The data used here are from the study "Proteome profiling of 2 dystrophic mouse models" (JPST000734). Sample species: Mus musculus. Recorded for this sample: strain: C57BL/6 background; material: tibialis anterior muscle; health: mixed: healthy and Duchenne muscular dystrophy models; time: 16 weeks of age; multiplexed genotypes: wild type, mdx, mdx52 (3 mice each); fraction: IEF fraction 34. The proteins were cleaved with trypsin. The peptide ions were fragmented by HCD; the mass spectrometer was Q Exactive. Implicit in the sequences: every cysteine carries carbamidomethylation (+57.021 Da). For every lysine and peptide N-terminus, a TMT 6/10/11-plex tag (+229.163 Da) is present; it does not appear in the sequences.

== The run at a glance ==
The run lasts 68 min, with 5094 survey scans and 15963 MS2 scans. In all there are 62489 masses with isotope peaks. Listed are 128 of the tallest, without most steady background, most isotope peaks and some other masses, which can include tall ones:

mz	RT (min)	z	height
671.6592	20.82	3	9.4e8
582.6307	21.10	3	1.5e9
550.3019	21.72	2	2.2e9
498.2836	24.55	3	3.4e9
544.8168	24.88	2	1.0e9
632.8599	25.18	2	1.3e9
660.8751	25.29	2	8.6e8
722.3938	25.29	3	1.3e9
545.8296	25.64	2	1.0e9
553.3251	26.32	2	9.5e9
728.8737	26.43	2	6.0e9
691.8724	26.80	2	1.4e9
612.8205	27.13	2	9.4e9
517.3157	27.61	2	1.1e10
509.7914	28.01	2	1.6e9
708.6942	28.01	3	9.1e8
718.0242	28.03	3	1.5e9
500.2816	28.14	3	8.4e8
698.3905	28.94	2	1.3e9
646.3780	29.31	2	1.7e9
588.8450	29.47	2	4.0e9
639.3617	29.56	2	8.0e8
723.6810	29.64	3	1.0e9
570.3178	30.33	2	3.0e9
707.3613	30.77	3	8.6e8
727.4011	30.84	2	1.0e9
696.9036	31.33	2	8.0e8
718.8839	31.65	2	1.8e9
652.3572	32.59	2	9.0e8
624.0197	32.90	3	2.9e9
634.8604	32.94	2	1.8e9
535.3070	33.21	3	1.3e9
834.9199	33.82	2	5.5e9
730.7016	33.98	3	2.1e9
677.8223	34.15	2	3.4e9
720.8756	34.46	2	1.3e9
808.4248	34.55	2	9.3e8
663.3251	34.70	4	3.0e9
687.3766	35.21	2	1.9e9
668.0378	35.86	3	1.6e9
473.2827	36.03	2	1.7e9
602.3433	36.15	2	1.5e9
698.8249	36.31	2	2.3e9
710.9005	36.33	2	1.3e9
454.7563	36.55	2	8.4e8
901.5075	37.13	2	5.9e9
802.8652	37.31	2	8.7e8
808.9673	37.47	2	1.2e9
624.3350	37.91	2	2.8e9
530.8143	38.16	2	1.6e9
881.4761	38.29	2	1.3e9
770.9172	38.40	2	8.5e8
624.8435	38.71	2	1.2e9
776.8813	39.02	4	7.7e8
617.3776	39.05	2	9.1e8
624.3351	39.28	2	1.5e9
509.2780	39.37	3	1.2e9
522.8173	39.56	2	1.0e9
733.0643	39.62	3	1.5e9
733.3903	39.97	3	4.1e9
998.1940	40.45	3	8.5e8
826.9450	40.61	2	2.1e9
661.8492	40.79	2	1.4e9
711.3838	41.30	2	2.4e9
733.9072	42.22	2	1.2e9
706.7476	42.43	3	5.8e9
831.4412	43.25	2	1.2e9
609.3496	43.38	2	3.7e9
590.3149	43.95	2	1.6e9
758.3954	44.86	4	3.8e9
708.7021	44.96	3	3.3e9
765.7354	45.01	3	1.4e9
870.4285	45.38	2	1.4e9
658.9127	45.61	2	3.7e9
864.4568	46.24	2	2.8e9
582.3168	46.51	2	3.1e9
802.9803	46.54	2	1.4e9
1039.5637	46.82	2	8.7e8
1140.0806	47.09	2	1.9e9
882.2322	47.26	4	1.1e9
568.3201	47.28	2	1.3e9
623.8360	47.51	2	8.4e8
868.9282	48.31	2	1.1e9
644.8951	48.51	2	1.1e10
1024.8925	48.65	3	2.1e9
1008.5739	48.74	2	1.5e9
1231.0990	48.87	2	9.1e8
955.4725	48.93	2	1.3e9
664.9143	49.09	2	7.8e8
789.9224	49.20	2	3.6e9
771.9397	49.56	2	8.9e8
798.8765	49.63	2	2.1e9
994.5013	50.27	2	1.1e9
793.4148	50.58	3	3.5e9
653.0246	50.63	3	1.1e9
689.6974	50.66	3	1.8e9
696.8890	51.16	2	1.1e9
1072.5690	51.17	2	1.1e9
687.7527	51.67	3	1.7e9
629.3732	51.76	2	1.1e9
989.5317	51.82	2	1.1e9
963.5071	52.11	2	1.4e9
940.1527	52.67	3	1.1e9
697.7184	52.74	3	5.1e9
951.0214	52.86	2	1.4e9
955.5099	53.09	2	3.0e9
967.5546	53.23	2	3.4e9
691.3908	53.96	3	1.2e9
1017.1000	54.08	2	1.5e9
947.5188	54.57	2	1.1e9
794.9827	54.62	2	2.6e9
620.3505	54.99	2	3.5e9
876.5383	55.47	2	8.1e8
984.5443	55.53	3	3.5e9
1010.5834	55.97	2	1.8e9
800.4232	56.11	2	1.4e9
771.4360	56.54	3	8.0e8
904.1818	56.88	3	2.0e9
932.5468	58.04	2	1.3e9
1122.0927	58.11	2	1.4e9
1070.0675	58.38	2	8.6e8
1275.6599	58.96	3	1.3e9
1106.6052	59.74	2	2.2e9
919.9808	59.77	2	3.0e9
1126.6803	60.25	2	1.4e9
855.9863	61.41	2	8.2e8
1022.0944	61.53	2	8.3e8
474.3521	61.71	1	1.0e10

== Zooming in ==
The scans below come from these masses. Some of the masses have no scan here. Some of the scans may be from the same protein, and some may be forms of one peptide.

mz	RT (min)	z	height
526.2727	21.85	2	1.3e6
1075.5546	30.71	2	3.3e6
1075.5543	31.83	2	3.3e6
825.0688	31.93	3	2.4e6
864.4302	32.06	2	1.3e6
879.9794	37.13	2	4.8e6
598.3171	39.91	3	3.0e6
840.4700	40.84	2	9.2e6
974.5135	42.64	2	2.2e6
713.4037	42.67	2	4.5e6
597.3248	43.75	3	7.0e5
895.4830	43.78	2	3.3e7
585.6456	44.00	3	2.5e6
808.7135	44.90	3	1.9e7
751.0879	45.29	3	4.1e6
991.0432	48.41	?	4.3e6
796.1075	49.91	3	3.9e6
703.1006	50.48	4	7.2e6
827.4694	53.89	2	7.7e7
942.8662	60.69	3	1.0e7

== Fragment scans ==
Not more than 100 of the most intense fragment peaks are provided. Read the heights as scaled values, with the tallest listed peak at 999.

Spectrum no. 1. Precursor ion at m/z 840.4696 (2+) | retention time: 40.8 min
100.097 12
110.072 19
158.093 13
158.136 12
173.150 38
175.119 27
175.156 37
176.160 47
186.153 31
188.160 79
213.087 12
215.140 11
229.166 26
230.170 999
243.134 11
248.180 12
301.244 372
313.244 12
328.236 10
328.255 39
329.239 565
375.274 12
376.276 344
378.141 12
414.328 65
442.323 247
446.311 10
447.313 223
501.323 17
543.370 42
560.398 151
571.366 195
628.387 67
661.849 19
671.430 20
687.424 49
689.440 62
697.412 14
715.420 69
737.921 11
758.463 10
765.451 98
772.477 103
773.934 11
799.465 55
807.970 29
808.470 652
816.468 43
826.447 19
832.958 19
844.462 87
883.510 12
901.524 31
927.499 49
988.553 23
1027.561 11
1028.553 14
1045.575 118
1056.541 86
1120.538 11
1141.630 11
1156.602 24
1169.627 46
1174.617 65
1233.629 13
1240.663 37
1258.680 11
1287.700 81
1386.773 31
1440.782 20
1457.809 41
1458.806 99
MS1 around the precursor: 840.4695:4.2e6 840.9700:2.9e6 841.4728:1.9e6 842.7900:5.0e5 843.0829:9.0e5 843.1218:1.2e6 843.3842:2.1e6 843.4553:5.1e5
Proposed sequence: VIEGSEM(+15.99)ELAK, probability 0.99
From: Nuclear mitotic apparatus protein 1 (Numa1, E9Q7G0)
Annotated peaks:
230.170,cleaved tag
808.470,precursor-CH4SO++
329.239,b_1
301.244,a_1
376.276,y_1
442.323,b_2
447.313,y_2
571.366,b_3
560.398,y_3
1045.575,y_8-CH4SO
772.477,y_5-CH4SO
844.462,b_6
1056.541,b_8-CH4SO
1287.700,y_10-CH4SO
715.420,b_5
628.387,b_4
1174.617,y_9-CH4SO
414.328,a_2
689.440,y_4
927.499,b_7-CH4SO
687.424,a_5
1169.627,b_9-CH4SO
816.468,a_6
543.370,a_3
1240.663,b_10-CH4SO
901.524,y_6-CH4SO
988.553,y_7-CH4SO
671.430,y_4-H2O
826.447,b_6-H2O
697.412,b_5-H2O
1233.629,b_9
1120.538,b_8
243.134,internal-IE
215.140,internal-IE-CO

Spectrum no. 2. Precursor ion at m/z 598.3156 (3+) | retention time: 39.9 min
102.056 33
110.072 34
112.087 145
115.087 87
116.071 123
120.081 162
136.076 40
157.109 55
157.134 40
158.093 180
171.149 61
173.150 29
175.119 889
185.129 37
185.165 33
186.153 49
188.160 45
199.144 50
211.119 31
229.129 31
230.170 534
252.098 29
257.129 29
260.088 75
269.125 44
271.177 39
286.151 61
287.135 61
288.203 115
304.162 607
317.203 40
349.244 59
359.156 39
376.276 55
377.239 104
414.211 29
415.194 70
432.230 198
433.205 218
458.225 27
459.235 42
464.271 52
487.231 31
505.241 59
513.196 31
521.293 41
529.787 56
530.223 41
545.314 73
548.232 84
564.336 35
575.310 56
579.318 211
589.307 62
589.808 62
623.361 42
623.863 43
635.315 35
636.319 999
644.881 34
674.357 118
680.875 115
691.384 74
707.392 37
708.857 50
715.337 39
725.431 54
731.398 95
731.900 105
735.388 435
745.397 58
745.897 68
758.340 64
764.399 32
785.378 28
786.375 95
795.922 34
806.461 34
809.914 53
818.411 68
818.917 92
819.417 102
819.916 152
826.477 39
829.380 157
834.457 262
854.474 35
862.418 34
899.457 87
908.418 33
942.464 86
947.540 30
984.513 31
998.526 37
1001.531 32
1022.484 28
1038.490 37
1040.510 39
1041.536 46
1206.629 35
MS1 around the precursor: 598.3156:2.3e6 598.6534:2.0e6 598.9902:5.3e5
Proposed sequence: FSGDVVLAARDEER, probability 0.90
From: Carbonyl reductase [NADPH] 1 (Cbr1, P48758)
Annotated peaks:
636.319,b_4
175.119,y_1
304.162,y_2
230.170,cleaved tag
735.388,b_5
834.457,b_6
433.205,y_3
579.318,y_10++
158.093,y_1-NH3
120.081,immonium F
829.380,y_7-NH3
112.087,immonium R-NH3
680.875,b_11++
377.239,b_1
942.464,y_8-NH3
548.232,y_4
260.088,internal-SGD
415.194,y_3-H2O
745.897,b_12++ isotope
758.340,y_6-NH3
171.149,internal-VV-CO
287.135,y_2-NH3
286.151,y_2-H2O
349.244,a_1
745.397,b_12++
529.787,y_9++
157.109,y_1-H2O
809.914,b_13++
464.271,b_2
708.857,y_13++
199.144,internal-VV
1041.536,y_9-NH3
623.863,b_10++ isotope
623.361,b_10++
521.293,b_3
530.223,y_4-H2O
157.134,internal-LA-CO
359.156,internal-SGDV
707.392,a_5
185.129,internal-LA
806.461,a_6
102.056,immonium E
947.540,b_7
414.211,internal-AARD

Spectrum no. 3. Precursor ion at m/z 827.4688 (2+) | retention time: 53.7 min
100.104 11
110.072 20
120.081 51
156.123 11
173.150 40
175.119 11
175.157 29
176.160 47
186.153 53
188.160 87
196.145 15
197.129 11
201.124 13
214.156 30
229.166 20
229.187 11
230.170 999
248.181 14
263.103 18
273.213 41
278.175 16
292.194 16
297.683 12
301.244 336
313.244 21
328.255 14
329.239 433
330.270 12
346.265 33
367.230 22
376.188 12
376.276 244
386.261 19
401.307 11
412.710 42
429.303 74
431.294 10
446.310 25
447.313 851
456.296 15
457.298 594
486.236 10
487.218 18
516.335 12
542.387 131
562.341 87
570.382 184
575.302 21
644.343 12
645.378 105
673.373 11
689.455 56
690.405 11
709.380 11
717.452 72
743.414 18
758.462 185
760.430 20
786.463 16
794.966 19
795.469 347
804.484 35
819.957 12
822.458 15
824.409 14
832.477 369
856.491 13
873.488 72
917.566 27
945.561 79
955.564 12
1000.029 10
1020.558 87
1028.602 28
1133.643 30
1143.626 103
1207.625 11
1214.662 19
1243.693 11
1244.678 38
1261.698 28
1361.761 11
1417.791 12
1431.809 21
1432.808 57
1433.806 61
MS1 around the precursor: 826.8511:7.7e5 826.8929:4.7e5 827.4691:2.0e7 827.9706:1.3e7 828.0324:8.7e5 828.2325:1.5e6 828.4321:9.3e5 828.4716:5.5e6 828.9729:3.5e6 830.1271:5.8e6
Proposed sequence: VQIFDLM(+15.99)DAK, probability 0.99
From: Serine/threonine-protein kinase Nek7 (Nek7, Q9ES74)
Annotated peaks:
230.170,cleaved tag
447.313,y_2
457.298,b_2
329.239,b_1
832.477,b_5
795.469,precursor-CH4SO++
301.244,a_1
376.276,y_1
758.462,y_5-CH4SO
570.382,b_3
542.387,a_3
645.378,y_4-CH4SO
1143.626,b_8-CH4SO
562.341,y_3
1020.558,y_7-CH4SO
945.561,b_6
429.303,a_2
873.488,y_6-CH4SO
717.452,b_4
689.455,a_4
120.081,immonium F
804.484,a_5
1133.643,y_8-CH4SO
1261.698,y_9-CH4SO
1028.602,b_7-CH4SO
917.566,a_6
1214.662,b_9-CH4SO
263.103,internal-FD
822.458,y_5
376.188,internal-IFD
709.380,y_4
1207.625,b_8

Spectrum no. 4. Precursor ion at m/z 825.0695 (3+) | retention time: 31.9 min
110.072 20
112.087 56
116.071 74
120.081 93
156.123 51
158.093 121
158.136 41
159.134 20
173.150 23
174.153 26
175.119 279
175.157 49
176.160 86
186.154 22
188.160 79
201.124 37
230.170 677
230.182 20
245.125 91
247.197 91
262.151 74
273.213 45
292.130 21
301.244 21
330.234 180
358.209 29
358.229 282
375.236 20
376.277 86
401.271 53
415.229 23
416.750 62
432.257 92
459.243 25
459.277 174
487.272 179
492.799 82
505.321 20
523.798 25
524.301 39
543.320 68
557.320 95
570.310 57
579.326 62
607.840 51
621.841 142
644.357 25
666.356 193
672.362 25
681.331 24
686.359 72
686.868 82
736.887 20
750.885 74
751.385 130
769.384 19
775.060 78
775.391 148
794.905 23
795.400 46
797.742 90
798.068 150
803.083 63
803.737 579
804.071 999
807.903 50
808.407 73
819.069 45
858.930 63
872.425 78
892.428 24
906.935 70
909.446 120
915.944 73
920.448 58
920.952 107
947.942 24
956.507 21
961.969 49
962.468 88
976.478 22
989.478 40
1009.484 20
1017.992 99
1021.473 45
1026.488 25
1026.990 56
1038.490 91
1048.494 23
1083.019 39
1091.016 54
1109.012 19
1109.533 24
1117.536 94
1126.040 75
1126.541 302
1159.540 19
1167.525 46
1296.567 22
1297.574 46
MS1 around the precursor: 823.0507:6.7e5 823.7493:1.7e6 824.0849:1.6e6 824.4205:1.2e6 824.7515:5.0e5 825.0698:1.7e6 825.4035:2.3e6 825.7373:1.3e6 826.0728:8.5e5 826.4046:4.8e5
Proposed sequence: QEM(+15.99)GKEEEENESFGLSR, probability 0.99
From: Nexilin (Nexn, Q7TPW1)
Annotated peaks:
804.071,precursor-CH4SO+++ isotope
230.170,cleaved tag
803.737,precursor-CH4SO+++
358.229,b_1
175.119,y_1
666.356,y_6
330.234,a_1
487.272,b_2
459.277,a_2
158.093,y_1-NH3
909.446,y_8
920.952,y_14++ isotope
120.081,immonium F
432.257,y_4
245.125,y_2-NH3
1038.490,y_9
262.151,y_2
579.326,y_5
920.448,y_14++
570.310,b_3-CH4SO
112.087,immonium R-NH3
1167.525,y_10
795.400,y_7
819.069,precursor-H2O+++
1021.473,b_13++
358.209,y_3-NH3
947.942,b_12++
415.229,y_4-NH3
1296.567,y_11
292.130,internal-SFG
375.236,y_3

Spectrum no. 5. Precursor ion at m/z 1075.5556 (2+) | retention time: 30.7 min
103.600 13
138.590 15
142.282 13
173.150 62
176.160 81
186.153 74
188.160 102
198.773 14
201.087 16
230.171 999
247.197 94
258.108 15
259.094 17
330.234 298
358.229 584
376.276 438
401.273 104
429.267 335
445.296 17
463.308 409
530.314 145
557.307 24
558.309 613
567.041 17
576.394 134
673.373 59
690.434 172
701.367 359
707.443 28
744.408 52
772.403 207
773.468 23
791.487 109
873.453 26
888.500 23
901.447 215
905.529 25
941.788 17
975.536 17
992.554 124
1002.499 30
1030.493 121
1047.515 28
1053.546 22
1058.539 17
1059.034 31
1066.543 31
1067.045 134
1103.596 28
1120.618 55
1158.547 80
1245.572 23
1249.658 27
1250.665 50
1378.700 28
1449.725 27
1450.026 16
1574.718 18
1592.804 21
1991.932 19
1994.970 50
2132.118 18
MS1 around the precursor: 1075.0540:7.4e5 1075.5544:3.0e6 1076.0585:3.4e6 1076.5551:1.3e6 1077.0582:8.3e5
Proposed sequence: QAEE(+14.02)AEEQSNTNLSK, probability 0.90
From: Myosin-2 (Myh2, G3UW82)
Annotated peaks:
230.171,cleaved tag
558.309,b_3
358.229,b_1
376.276,y_1
463.308,y_2
701.367,b_4
429.267,b_2
330.234,a_1
901.447,b_6
772.403,b_5
690.434,y_4
530.314,a_3
576.394,y_3
1067.045,precursor-NH3++
992.554,y_7
1030.493,b_7
791.487,y_5
401.273,a_2
1158.547,b_8
673.373,a_4
1120.618,y_8
744.408,a_5
1066.543,precursor-H2O++
1002.499,a_7
1103.596,y_8-NH3
1378.700,y_10
1449.725,y_11
1249.658,y_9
873.453,a_6
905.529,y_6
773.468,y_5-H2O
888.500,y_6-NH3
1245.572,b_9
1592.804,y_12
1574.718,b_12
975.536,y_7-NH3
445.296,y_2-H2O
259.094,internal-EE
201.087,internal-AE
258.108,internal-EQ

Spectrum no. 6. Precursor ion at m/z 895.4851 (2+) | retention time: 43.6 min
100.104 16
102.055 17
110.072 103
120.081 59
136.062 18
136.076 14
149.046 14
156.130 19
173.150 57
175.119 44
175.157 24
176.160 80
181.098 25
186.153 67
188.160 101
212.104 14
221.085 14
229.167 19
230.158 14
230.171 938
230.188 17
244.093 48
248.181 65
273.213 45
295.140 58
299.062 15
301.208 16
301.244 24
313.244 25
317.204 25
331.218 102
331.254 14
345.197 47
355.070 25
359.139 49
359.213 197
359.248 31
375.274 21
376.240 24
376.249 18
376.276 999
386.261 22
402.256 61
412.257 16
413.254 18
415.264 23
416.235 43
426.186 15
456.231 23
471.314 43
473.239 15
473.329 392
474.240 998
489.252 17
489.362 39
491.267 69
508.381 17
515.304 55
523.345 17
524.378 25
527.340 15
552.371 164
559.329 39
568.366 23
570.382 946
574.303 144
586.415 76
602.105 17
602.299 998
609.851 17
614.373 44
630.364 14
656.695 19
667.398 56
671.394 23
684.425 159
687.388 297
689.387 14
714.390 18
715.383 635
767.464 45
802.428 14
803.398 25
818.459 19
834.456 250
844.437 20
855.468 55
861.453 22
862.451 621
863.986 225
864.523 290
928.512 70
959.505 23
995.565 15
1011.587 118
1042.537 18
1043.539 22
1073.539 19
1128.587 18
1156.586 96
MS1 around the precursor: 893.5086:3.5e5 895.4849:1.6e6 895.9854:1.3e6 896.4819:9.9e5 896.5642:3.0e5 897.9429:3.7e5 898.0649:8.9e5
Proposed sequence: EDQIFPM(+15.99)NPPK, probability 0.99
From: Myosin-2 (Myh2, G3UW82)
Annotated peaks:
376.276,y_1
602.299,b_3
474.240,b_2
570.382,y_3
230.171,cleaved tag
715.383,b_4
862.451,b_5
473.329,y_2
687.388,a_4
834.456,a_5
359.213,b_1
552.371,y_3-H2O
684.425,y_4
574.303,a_3
1011.587,y_7-CH4SO
331.218,a_1
1156.586,b_8-CH4SO
928.512,y_6
120.081,immonium F
667.398,y_4-NH3
359.139,internal-PM(+15.99)N
244.093,internal-DQ
767.464,y_5-CH4SO
416.235,y_5++
359.248,y_1-NH3
456.231,b_2-H2O
959.505,b_6
1043.539,b_7-CH4SO isotope
844.437,b_5-H2O
1042.537,b_7-CH4SO
102.055,immonium E
212.104,internal-NP

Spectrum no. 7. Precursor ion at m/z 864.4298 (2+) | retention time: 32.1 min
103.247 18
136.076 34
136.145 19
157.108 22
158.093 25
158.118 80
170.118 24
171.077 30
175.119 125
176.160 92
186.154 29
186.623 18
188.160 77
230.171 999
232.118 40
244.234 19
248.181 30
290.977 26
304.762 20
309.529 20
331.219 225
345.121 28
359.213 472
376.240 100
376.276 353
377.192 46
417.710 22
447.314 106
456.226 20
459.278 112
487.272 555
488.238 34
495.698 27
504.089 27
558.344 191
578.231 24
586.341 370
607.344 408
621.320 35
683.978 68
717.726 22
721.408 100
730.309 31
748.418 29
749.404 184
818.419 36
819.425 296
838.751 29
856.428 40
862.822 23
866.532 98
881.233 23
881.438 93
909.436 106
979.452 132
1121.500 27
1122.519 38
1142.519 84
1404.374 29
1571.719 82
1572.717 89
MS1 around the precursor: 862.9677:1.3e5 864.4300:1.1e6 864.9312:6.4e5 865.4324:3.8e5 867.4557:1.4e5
Proposed sequence: EQVYCPDCAK, probability 0.99
From: Four and a half LIM domains protein 1 (Fhl1, P97447)
Annotated peaks:
230.171,cleaved tag
487.272,b_2
359.213,b_1
607.344,y_3
586.341,b_3
376.276,y_1
819.425,y_5
331.219,a_1
558.344,a_3
749.404,b_4
979.452,y_6
459.278,a_2
447.314,y_2
909.436,b_5
721.408,a_4
881.438,a_5
1142.519,y_7
136.076,immonium Y

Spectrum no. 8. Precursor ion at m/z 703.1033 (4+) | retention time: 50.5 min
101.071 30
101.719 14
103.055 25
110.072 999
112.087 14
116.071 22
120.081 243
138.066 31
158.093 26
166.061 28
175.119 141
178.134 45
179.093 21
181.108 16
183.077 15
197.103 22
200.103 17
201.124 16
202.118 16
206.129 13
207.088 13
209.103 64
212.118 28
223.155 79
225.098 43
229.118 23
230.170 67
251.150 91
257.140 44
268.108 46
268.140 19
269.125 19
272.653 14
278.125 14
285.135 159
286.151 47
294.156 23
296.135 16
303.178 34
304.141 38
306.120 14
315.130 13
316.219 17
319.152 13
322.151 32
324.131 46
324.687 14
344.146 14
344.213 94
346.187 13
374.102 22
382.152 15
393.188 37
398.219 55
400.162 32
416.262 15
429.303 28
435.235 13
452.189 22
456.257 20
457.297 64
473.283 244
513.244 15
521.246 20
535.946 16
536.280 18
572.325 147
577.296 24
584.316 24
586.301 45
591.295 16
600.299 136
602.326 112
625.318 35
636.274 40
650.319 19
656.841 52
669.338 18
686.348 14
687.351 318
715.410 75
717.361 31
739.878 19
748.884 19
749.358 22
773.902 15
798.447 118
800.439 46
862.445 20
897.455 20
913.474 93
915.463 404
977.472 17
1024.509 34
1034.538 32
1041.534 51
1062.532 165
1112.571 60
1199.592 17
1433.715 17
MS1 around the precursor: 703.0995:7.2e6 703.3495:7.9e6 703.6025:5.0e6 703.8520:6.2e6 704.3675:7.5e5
Proposed sequence: NLDDLDFHLPSHAQDM(+15.99)LEGLQR, probability 0.99
From: Kelch-like protein 30 (Klhl30, Q8C3F7)
Annotated peaks:
110.072,immonium H
915.463,b_6
687.351,b_4
473.283,y_4
120.081,immonium F
1062.532,b_7
285.135,internal-FH
572.325,b_3
175.119,y_1
600.299,b_8++
798.447,y_7-CH4SO
602.326,y_5
344.213,b_1
913.474,y_8-CH4SO
251.150,internal-HL
223.155,internal-HL-CO
715.410,y_6
230.170,cleaved tag
457.297,b_2
209.103,internal-HA
1112.571,y_10-CH4SO
398.219,internal-FHL
656.841,b_9++
1041.534,y_9-CH4SO
286.151,y_2-NH3
800.439,b_5
257.140,internal-FH-CO
225.098,internal-SH
636.274,internal-PSHAQD
304.141,internal-PSH-H2O
393.188,internal-PSHA
303.178,y_2
400.162,internal-DFH
322.151,internal-PSH
1034.538,a_7
717.361,y_13-CH4SO++
101.071,immonium Q
429.303,a_2
158.093,y_1-NH3
584.316,y_5-H2O
229.118,internal-LD
749.358,y_13++
452.189,internal-HAQD
197.103,internal-SH-CO
862.445,y_7
456.257,y_4-NH3
521.246,internal-PSHAQ
897.455,b_6-H2O
748.884,b_11++
739.878,b_11-H2O++
669.338,b_4-H2O
1199.592,b_8
977.472,y_8
1433.715,y_13-CH4SO
316.219,a_1
200.103,internal-AQ
591.295,b_8-H2O++
181.108,internal-HA-CO
201.124,internal-LD-CO
296.135,internal-SHA
416.262,y_3
513.244,internal-LDFH
112.087,immonium R-NH3
344.146,internal-LDD
278.125,internal-SHA-H2O
435.235,internal-HLPS
207.088,internal-SH-H2O
315.130,internal-AQD

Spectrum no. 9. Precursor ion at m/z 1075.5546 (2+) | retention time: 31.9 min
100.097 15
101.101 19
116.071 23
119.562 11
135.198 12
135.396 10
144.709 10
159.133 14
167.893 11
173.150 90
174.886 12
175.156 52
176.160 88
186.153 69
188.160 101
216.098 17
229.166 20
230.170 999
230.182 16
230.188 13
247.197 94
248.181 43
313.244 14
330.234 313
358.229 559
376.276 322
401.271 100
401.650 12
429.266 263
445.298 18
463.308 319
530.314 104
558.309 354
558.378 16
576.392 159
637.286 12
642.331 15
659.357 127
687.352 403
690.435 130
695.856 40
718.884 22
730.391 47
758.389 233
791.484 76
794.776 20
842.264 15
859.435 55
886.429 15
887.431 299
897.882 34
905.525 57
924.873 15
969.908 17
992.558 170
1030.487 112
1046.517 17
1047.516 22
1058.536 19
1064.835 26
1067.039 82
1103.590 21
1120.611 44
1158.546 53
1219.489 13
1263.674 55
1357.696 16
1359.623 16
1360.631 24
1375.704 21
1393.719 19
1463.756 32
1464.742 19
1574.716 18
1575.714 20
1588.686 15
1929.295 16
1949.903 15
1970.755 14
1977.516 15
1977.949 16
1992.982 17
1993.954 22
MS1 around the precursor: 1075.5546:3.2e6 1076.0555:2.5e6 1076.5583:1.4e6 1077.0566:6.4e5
The same precursor as scan 5. A modification may sit on another residue here, which would move the fragments between the two sites. Shared peaks include scan 5's y_1, y_2, y_3, y_4, y_5, y_6, y_7 and y_8.
Proposed sequence: QAEEAEE(+14.02)QSNTNLSK, probability 0.90
From: Myosin-2 (Myh2, G3UW82)
Annotated peaks:
230.170,cleaved tag
358.229,b_1
687.352,b_4
558.309,b_3
376.276,y_1
463.308,y_2
330.234,a_1
887.431,b_6
429.266,b_2
758.389,b_5
992.558,y_7
576.392,y_3
690.435,y_4
659.357,a_4
1030.487,b_7
530.314,a_3
401.271,a_2
1067.039,precursor-NH3++
791.484,y_5
905.525,y_6
1263.674,y_9
859.435,a_6
1158.546,b_8
730.391,a_5
1120.611,y_8
1463.756,y_11
1360.631,b_10 isotope
1103.590,y_8-NH3
1575.714,b_12 isotope
445.298,y_2-H2O
1574.716,b_12
216.098,internal-QS
558.378,y_3-H2O
1359.623,b_10

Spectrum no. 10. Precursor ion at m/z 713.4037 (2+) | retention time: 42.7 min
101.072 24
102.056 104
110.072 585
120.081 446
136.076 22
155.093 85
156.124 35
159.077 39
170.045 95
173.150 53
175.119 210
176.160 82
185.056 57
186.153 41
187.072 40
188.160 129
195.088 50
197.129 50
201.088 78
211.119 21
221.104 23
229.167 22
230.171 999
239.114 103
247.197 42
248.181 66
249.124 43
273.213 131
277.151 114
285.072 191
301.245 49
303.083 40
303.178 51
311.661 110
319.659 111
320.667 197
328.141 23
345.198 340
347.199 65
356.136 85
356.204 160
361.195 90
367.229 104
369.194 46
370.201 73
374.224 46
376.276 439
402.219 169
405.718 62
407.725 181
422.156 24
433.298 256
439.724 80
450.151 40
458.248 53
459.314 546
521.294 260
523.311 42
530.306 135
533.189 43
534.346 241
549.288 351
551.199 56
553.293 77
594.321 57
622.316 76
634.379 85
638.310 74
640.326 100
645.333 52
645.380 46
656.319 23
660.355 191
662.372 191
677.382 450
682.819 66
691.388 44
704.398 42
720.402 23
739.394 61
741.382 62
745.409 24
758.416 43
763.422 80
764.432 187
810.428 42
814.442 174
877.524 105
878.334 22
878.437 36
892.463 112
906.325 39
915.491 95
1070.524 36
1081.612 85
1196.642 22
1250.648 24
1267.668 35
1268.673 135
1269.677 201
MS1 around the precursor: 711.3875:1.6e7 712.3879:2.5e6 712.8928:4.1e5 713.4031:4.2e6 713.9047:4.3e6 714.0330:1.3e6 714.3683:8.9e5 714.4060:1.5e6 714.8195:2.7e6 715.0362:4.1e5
Proposed sequence: DGFLTETGK, probability 0.99
From: Zinc finger ZZ-type and EF-hand domain-containing protein 1 (Zzef1, Q5SSH7)
Annotated peaks:
230.171,cleaved tag
120.081,immonium F
376.276,y_1
549.288,b_3
345.198,b_1
521.294,a_3
433.298,y_2
534.346,y_3
662.372,b_4
764.432,y_5
402.219,b_2
892.463,b_6
877.524,y_6
102.056,immonium E
634.379,a_4
1081.612,y_8
763.422,b_5
374.224,a_2
645.380,y_4-H2O
704.398,precursor-H2O++
745.409,b_5-H2O

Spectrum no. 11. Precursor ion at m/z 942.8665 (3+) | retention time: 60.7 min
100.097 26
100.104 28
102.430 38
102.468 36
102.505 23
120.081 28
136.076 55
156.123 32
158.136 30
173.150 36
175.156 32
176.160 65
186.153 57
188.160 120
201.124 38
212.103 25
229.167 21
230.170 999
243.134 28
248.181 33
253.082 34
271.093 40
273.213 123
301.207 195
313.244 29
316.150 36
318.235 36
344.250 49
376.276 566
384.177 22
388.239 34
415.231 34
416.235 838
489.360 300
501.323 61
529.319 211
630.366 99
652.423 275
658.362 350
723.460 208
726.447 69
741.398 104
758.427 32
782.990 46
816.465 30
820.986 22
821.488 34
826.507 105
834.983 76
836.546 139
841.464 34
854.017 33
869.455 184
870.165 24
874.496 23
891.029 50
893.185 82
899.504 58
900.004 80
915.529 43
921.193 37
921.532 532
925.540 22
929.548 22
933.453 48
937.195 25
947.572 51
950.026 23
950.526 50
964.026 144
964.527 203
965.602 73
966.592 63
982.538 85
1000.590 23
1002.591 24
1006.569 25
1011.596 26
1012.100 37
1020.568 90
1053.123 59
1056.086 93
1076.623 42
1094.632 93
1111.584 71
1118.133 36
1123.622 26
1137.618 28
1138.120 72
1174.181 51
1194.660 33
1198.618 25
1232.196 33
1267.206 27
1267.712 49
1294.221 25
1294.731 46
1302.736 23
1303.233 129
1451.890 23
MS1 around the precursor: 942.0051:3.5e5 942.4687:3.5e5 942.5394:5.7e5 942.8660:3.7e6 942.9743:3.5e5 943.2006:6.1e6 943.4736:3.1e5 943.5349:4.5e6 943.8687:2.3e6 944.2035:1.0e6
Proposed sequence: ADLEM(+15.99)QIESLKEELAYLK, probability 0.99
From: Keratin, type I cytoskeletal 14 (Krt14, Q61781) (or a close relative), a common contaminant
Annotated peaks:
230.170,cleaved tag
416.235,b_2
376.276,y_1
921.532,precursor-CH4SO+++
658.362,b_4
489.360,y_2
652.423,y_3
529.319,b_3
723.460,y_4
301.207,b_1
869.455,b_6-CH4SO
836.546,y_5
273.213,a_1
826.507,y_10++
741.398,b_5-CH4SO
630.366,a_4
1094.632,y_7
982.538,b_7-CH4SO
1111.584,b_8-CH4SO
726.447,y_8++
501.323,a_3
136.076,immonium Y
947.572,y_12++
891.029,y_11++
933.453,b_6
782.990,y_9++
1076.623,y_7-H2O
201.124,internal-SL
1012.100,y_13++ isotope
388.239,a_2
243.134,internal-LE
1011.596,y_13++
1198.618,b_9-CH4SO
937.195,precursor-NH3+++
1002.591,y_13-H2O++
1451.890,y_8

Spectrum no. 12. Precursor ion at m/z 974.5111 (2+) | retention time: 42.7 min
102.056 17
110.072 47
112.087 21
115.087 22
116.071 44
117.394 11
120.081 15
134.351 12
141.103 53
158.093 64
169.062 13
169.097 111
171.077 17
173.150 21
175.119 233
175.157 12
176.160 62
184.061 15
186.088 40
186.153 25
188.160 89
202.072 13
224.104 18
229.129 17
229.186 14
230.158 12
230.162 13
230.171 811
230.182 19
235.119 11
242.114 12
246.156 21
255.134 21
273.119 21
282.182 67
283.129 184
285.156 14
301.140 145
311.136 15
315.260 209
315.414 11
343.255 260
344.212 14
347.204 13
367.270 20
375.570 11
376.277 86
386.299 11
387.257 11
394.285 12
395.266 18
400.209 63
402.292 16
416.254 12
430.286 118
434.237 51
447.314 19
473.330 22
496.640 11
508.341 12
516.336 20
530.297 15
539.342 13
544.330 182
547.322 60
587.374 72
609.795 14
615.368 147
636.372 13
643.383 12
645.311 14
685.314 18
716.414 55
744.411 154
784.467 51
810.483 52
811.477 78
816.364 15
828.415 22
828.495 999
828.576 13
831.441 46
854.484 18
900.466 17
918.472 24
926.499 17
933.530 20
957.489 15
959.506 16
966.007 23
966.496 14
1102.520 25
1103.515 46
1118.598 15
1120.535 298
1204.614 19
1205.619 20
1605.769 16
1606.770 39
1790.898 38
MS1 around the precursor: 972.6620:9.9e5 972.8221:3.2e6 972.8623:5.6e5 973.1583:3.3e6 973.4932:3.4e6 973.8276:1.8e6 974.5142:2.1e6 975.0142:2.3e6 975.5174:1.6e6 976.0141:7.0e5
Proposed sequence: LSNAESSSDPAILSTAR, probability 0.99
From: CST complex subunit STN1 (Stn1, Q8K2X3)
Annotated peaks:
828.495,y_8
230.171,cleaved tag
1120.535,b_9
343.255,b_1
175.119,y_1
315.260,a_1
544.330,b_3
744.411,b_5
615.368,b_4
430.286,b_2
169.097,internal-PA
587.374,a_4
282.182,internal-PAI
158.093,y_1-NH3
547.322,y_5
716.414,a_5
141.103,internal-PA-CO
810.483,y_8-H2O
434.237,y_4
831.441,b_6
1103.515,b_9-NH3
186.088,internal-NA
1102.520,b_9-H2O
918.472,b_7
966.007,precursor-NH3++
246.156,y_2
112.087,immonium R-NH3
273.119,internal-SNA
516.336,a_3
1205.619,y_12 isotope
1204.614,y_12
395.266,internal-PAIL
102.056,immonium E
229.129,y_2-NH3
926.499,y_9-NH3
900.466,b_7-H2O
402.292,a_2
1605.769,y_16
530.297,y_5-NH3
347.204,y_3
643.383,y_6-NH3

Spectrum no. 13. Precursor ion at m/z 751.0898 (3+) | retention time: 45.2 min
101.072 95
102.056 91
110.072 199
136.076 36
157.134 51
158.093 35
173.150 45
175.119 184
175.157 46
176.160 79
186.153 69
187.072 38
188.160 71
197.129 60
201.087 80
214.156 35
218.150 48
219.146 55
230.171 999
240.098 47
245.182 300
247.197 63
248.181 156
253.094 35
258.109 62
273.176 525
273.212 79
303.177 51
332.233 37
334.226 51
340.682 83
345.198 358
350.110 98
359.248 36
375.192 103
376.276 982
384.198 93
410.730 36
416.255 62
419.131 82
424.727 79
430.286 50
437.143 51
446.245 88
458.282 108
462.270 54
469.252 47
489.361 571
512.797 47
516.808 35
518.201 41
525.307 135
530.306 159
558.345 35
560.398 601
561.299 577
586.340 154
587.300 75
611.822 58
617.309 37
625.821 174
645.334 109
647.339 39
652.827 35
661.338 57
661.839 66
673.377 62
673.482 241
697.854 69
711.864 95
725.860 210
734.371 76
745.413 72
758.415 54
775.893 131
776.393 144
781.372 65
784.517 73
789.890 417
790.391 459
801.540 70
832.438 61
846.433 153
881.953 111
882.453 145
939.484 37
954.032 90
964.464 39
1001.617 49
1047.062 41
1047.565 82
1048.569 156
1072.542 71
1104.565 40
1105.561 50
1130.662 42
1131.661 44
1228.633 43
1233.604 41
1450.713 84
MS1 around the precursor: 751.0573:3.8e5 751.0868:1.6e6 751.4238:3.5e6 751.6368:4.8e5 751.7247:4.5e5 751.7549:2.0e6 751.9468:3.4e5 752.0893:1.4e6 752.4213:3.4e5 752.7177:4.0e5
Proposed sequence: DLQLRLDEAEQLALK and a potassium ion in place of a proton (+37.956 Da), position not fixed by the fragments, probability 0.90
From: Myosin-2 (Myh2, G3UW82)
Annotated peaks:
230.171,cleaved tag
376.276,y_1
560.398,y_3
561.299,b_7++
489.361,y_2
790.391,b_11++ isotope
789.890,b_11++
345.198,b_1
245.182,y_2++
673.482,y_4
725.860,b_10++
625.821,b_8++
586.340,b_3
846.433,b_12++
882.453,b_13++ isotope
881.953,b_13++
458.282,b_2
101.072,immonium Q
102.056,immonium E
954.032,y_14++
1450.713,b_10
201.087,internal-EA
784.517,y_5-NH3
745.413,precursor-NH3+++
801.540,y_5
661.839,b_9++ isotope
781.372,b_11-NH3++
258.109,internal-EQ
661.338,b_9++
1105.561,b_7-NH3 isotope
430.286,a_2
1001.617,y_7
240.098,internal-EQ-H2O
1131.661,y_8 isotope
1130.662,y_8
1233.604,b_8-NH3
1104.565,b_7-NH3
617.309,b_8-NH3++
359.248,y_1-NH3
558.345,a_3
652.827,b_9-NH3++

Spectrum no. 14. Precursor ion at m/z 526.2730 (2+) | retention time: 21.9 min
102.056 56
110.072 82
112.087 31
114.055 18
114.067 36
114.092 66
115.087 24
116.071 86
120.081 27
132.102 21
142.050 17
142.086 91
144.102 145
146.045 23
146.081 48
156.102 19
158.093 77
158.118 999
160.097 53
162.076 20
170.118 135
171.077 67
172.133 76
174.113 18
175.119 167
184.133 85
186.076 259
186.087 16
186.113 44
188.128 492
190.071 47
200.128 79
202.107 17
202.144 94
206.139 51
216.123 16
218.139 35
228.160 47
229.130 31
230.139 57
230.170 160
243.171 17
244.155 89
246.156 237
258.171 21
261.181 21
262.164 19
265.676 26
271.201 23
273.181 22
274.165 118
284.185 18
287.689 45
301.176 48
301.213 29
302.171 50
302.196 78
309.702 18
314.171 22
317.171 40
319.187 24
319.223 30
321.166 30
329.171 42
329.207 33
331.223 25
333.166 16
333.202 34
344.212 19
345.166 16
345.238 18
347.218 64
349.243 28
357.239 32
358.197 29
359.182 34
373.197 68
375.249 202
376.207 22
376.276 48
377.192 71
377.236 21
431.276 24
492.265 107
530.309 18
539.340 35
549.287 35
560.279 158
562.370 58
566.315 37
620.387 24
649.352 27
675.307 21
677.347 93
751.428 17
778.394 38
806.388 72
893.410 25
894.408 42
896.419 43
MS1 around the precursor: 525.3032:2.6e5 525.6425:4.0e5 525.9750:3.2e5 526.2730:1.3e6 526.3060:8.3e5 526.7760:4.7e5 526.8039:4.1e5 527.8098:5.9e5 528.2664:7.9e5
Proposed sequence: FN(+0.98)GQEAR, probability 0.99
From: Myopalladin (Mypn, Q5DTJ9)
Annotated peaks:
246.156,y_2
175.119,y_1
230.170,cleaved tag
560.279,y_5
492.265,b_2
677.347,b_4
158.093,y_1-NH3
806.388,b_5
102.056,immonium E
778.394,a_5
549.287,b_3
112.087,immonium R-NH3
229.130,y_2-NH3
349.243,a_1
120.081,immonium F
649.352,a_4
377.236,b_1
675.307,y_6

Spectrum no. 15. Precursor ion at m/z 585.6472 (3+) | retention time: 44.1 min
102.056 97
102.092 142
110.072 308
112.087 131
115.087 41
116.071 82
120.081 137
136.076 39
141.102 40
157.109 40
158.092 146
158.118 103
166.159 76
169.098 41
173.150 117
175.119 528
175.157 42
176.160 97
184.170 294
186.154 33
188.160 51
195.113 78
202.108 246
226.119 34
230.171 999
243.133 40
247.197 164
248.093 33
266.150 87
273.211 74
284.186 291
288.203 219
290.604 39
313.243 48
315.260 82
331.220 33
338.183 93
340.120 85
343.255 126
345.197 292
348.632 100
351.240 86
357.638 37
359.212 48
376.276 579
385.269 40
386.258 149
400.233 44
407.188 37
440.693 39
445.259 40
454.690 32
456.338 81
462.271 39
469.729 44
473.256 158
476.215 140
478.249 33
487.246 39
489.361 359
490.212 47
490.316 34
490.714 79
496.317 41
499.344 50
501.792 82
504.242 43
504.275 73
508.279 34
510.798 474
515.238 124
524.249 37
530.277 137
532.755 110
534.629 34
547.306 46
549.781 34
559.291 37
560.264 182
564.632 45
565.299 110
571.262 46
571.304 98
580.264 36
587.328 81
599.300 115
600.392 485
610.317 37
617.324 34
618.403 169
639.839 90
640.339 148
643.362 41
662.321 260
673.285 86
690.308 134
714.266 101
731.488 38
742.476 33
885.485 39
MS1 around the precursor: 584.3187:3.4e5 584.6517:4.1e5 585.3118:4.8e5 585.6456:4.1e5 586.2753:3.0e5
Proposed sequence: unknown

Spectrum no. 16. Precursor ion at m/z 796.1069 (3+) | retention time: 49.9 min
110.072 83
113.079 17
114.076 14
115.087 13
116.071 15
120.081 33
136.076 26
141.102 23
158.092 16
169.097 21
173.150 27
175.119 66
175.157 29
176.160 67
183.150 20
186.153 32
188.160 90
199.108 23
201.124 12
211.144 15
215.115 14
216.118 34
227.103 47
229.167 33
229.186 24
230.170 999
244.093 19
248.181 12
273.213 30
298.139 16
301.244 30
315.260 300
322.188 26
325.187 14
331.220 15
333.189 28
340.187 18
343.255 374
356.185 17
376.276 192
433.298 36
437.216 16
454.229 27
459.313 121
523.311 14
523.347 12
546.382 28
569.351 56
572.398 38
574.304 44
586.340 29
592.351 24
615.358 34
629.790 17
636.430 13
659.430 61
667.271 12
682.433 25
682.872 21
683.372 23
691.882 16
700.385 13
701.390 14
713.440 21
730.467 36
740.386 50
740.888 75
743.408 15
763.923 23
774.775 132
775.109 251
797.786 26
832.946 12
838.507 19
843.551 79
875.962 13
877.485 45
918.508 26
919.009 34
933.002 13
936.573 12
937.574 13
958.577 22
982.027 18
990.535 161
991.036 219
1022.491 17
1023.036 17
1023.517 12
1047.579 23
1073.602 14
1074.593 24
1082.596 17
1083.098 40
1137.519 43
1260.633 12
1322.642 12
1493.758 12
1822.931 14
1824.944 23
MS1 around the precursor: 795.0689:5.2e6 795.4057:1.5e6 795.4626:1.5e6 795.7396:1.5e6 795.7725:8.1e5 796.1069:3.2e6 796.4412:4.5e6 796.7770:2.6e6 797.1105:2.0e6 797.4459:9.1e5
Proposed sequence: LPELNPAERDDLASIM(+15.99)K, probability 0.99
From: Galactose-1-phosphate uridylyltransferase (Galt, Q03249)
Annotated peaks:
230.170,cleaved tag
343.255,b_1
315.260,a_1
775.109,precursor-CH4SO+++ isotope
376.276,y_1
774.775,precursor-CH4SO+++
459.313,y_2-CH4SO
843.551,y_6-CH4SO
740.888,b_11++ isotope
659.430,y_4-CH4SO
569.351,b_3
740.386,b_11++
572.398,y_3-CH4SO
730.467,y_5-CH4SO
454.229,internal-PELN
682.433,b_4
683.372,b_10++ isotope
958.577,y_7-CH4SO
682.872,b_10++
340.187,internal-PEL
298.139,internal-PAE
523.311,y_2
1073.602,y_8-CH4SO
325.187,internal-LNP
875.962,b_14++

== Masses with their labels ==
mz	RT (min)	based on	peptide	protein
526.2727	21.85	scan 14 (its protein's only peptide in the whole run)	FN(+0.98)GQEAR	Mypn (rests on one peptide)
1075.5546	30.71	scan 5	QAEE(+14.02)AEEQSNTNLSK	Myh2
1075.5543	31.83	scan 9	QAEEAEE(+14.02)QSNTNLSK	Myh2
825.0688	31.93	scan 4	QEM(+15.99)GKEEEENESFGLSR	Nexn
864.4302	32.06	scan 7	EQVYCPDCAK	Fhl1
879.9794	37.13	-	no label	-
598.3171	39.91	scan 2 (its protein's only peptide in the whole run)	FSGDVVLAARDEER	Cbr1 (rests on one peptide)
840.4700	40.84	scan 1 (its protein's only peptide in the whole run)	VIEGSEM(+15.99)ELAK	Numa1 (rests on one peptide)
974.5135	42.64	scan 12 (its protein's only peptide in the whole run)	LSNAESSSDPAILSTAR	Stn1 (rests on one peptide)
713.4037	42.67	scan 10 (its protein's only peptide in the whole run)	DGFLTETGK	Zzef1 (rests on one peptide)
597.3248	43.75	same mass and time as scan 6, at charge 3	EDQIFPM(+15.99)NPPK	Myh2
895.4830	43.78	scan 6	EDQIFPM(+15.99)NPPK	Myh2
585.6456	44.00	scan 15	no label	-
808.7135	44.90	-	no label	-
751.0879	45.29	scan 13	DLQLRLDEAEQLALK with a potassium ion in place of a proton (+37.956 Da) (unlocalised)	Myh2
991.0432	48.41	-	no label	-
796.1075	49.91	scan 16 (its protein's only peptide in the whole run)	LPELNPAERDDLASIM(+15.99)K	Galt (rests on one peptide)
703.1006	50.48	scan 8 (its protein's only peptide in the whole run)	NLDDLDFHLPSHAQDM(+15.99)LEGLQR	Klhl30 (rests on one peptide)
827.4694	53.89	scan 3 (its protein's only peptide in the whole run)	VQIFDLM(+15.99)DAK	Nek7 (rests on one peptide)
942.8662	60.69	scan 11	ADLEM(+15.99)QIESLKEELAYLK	Krt14 (or a close relative), a contaminant

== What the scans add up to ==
- Scans 5, 6, 9 and 13: 3 peptides of Myosin-2 (Myh2, G3UW82). These scans cover residues 74-84, 1799-1813 and 1888-1902 of its 1942 residues.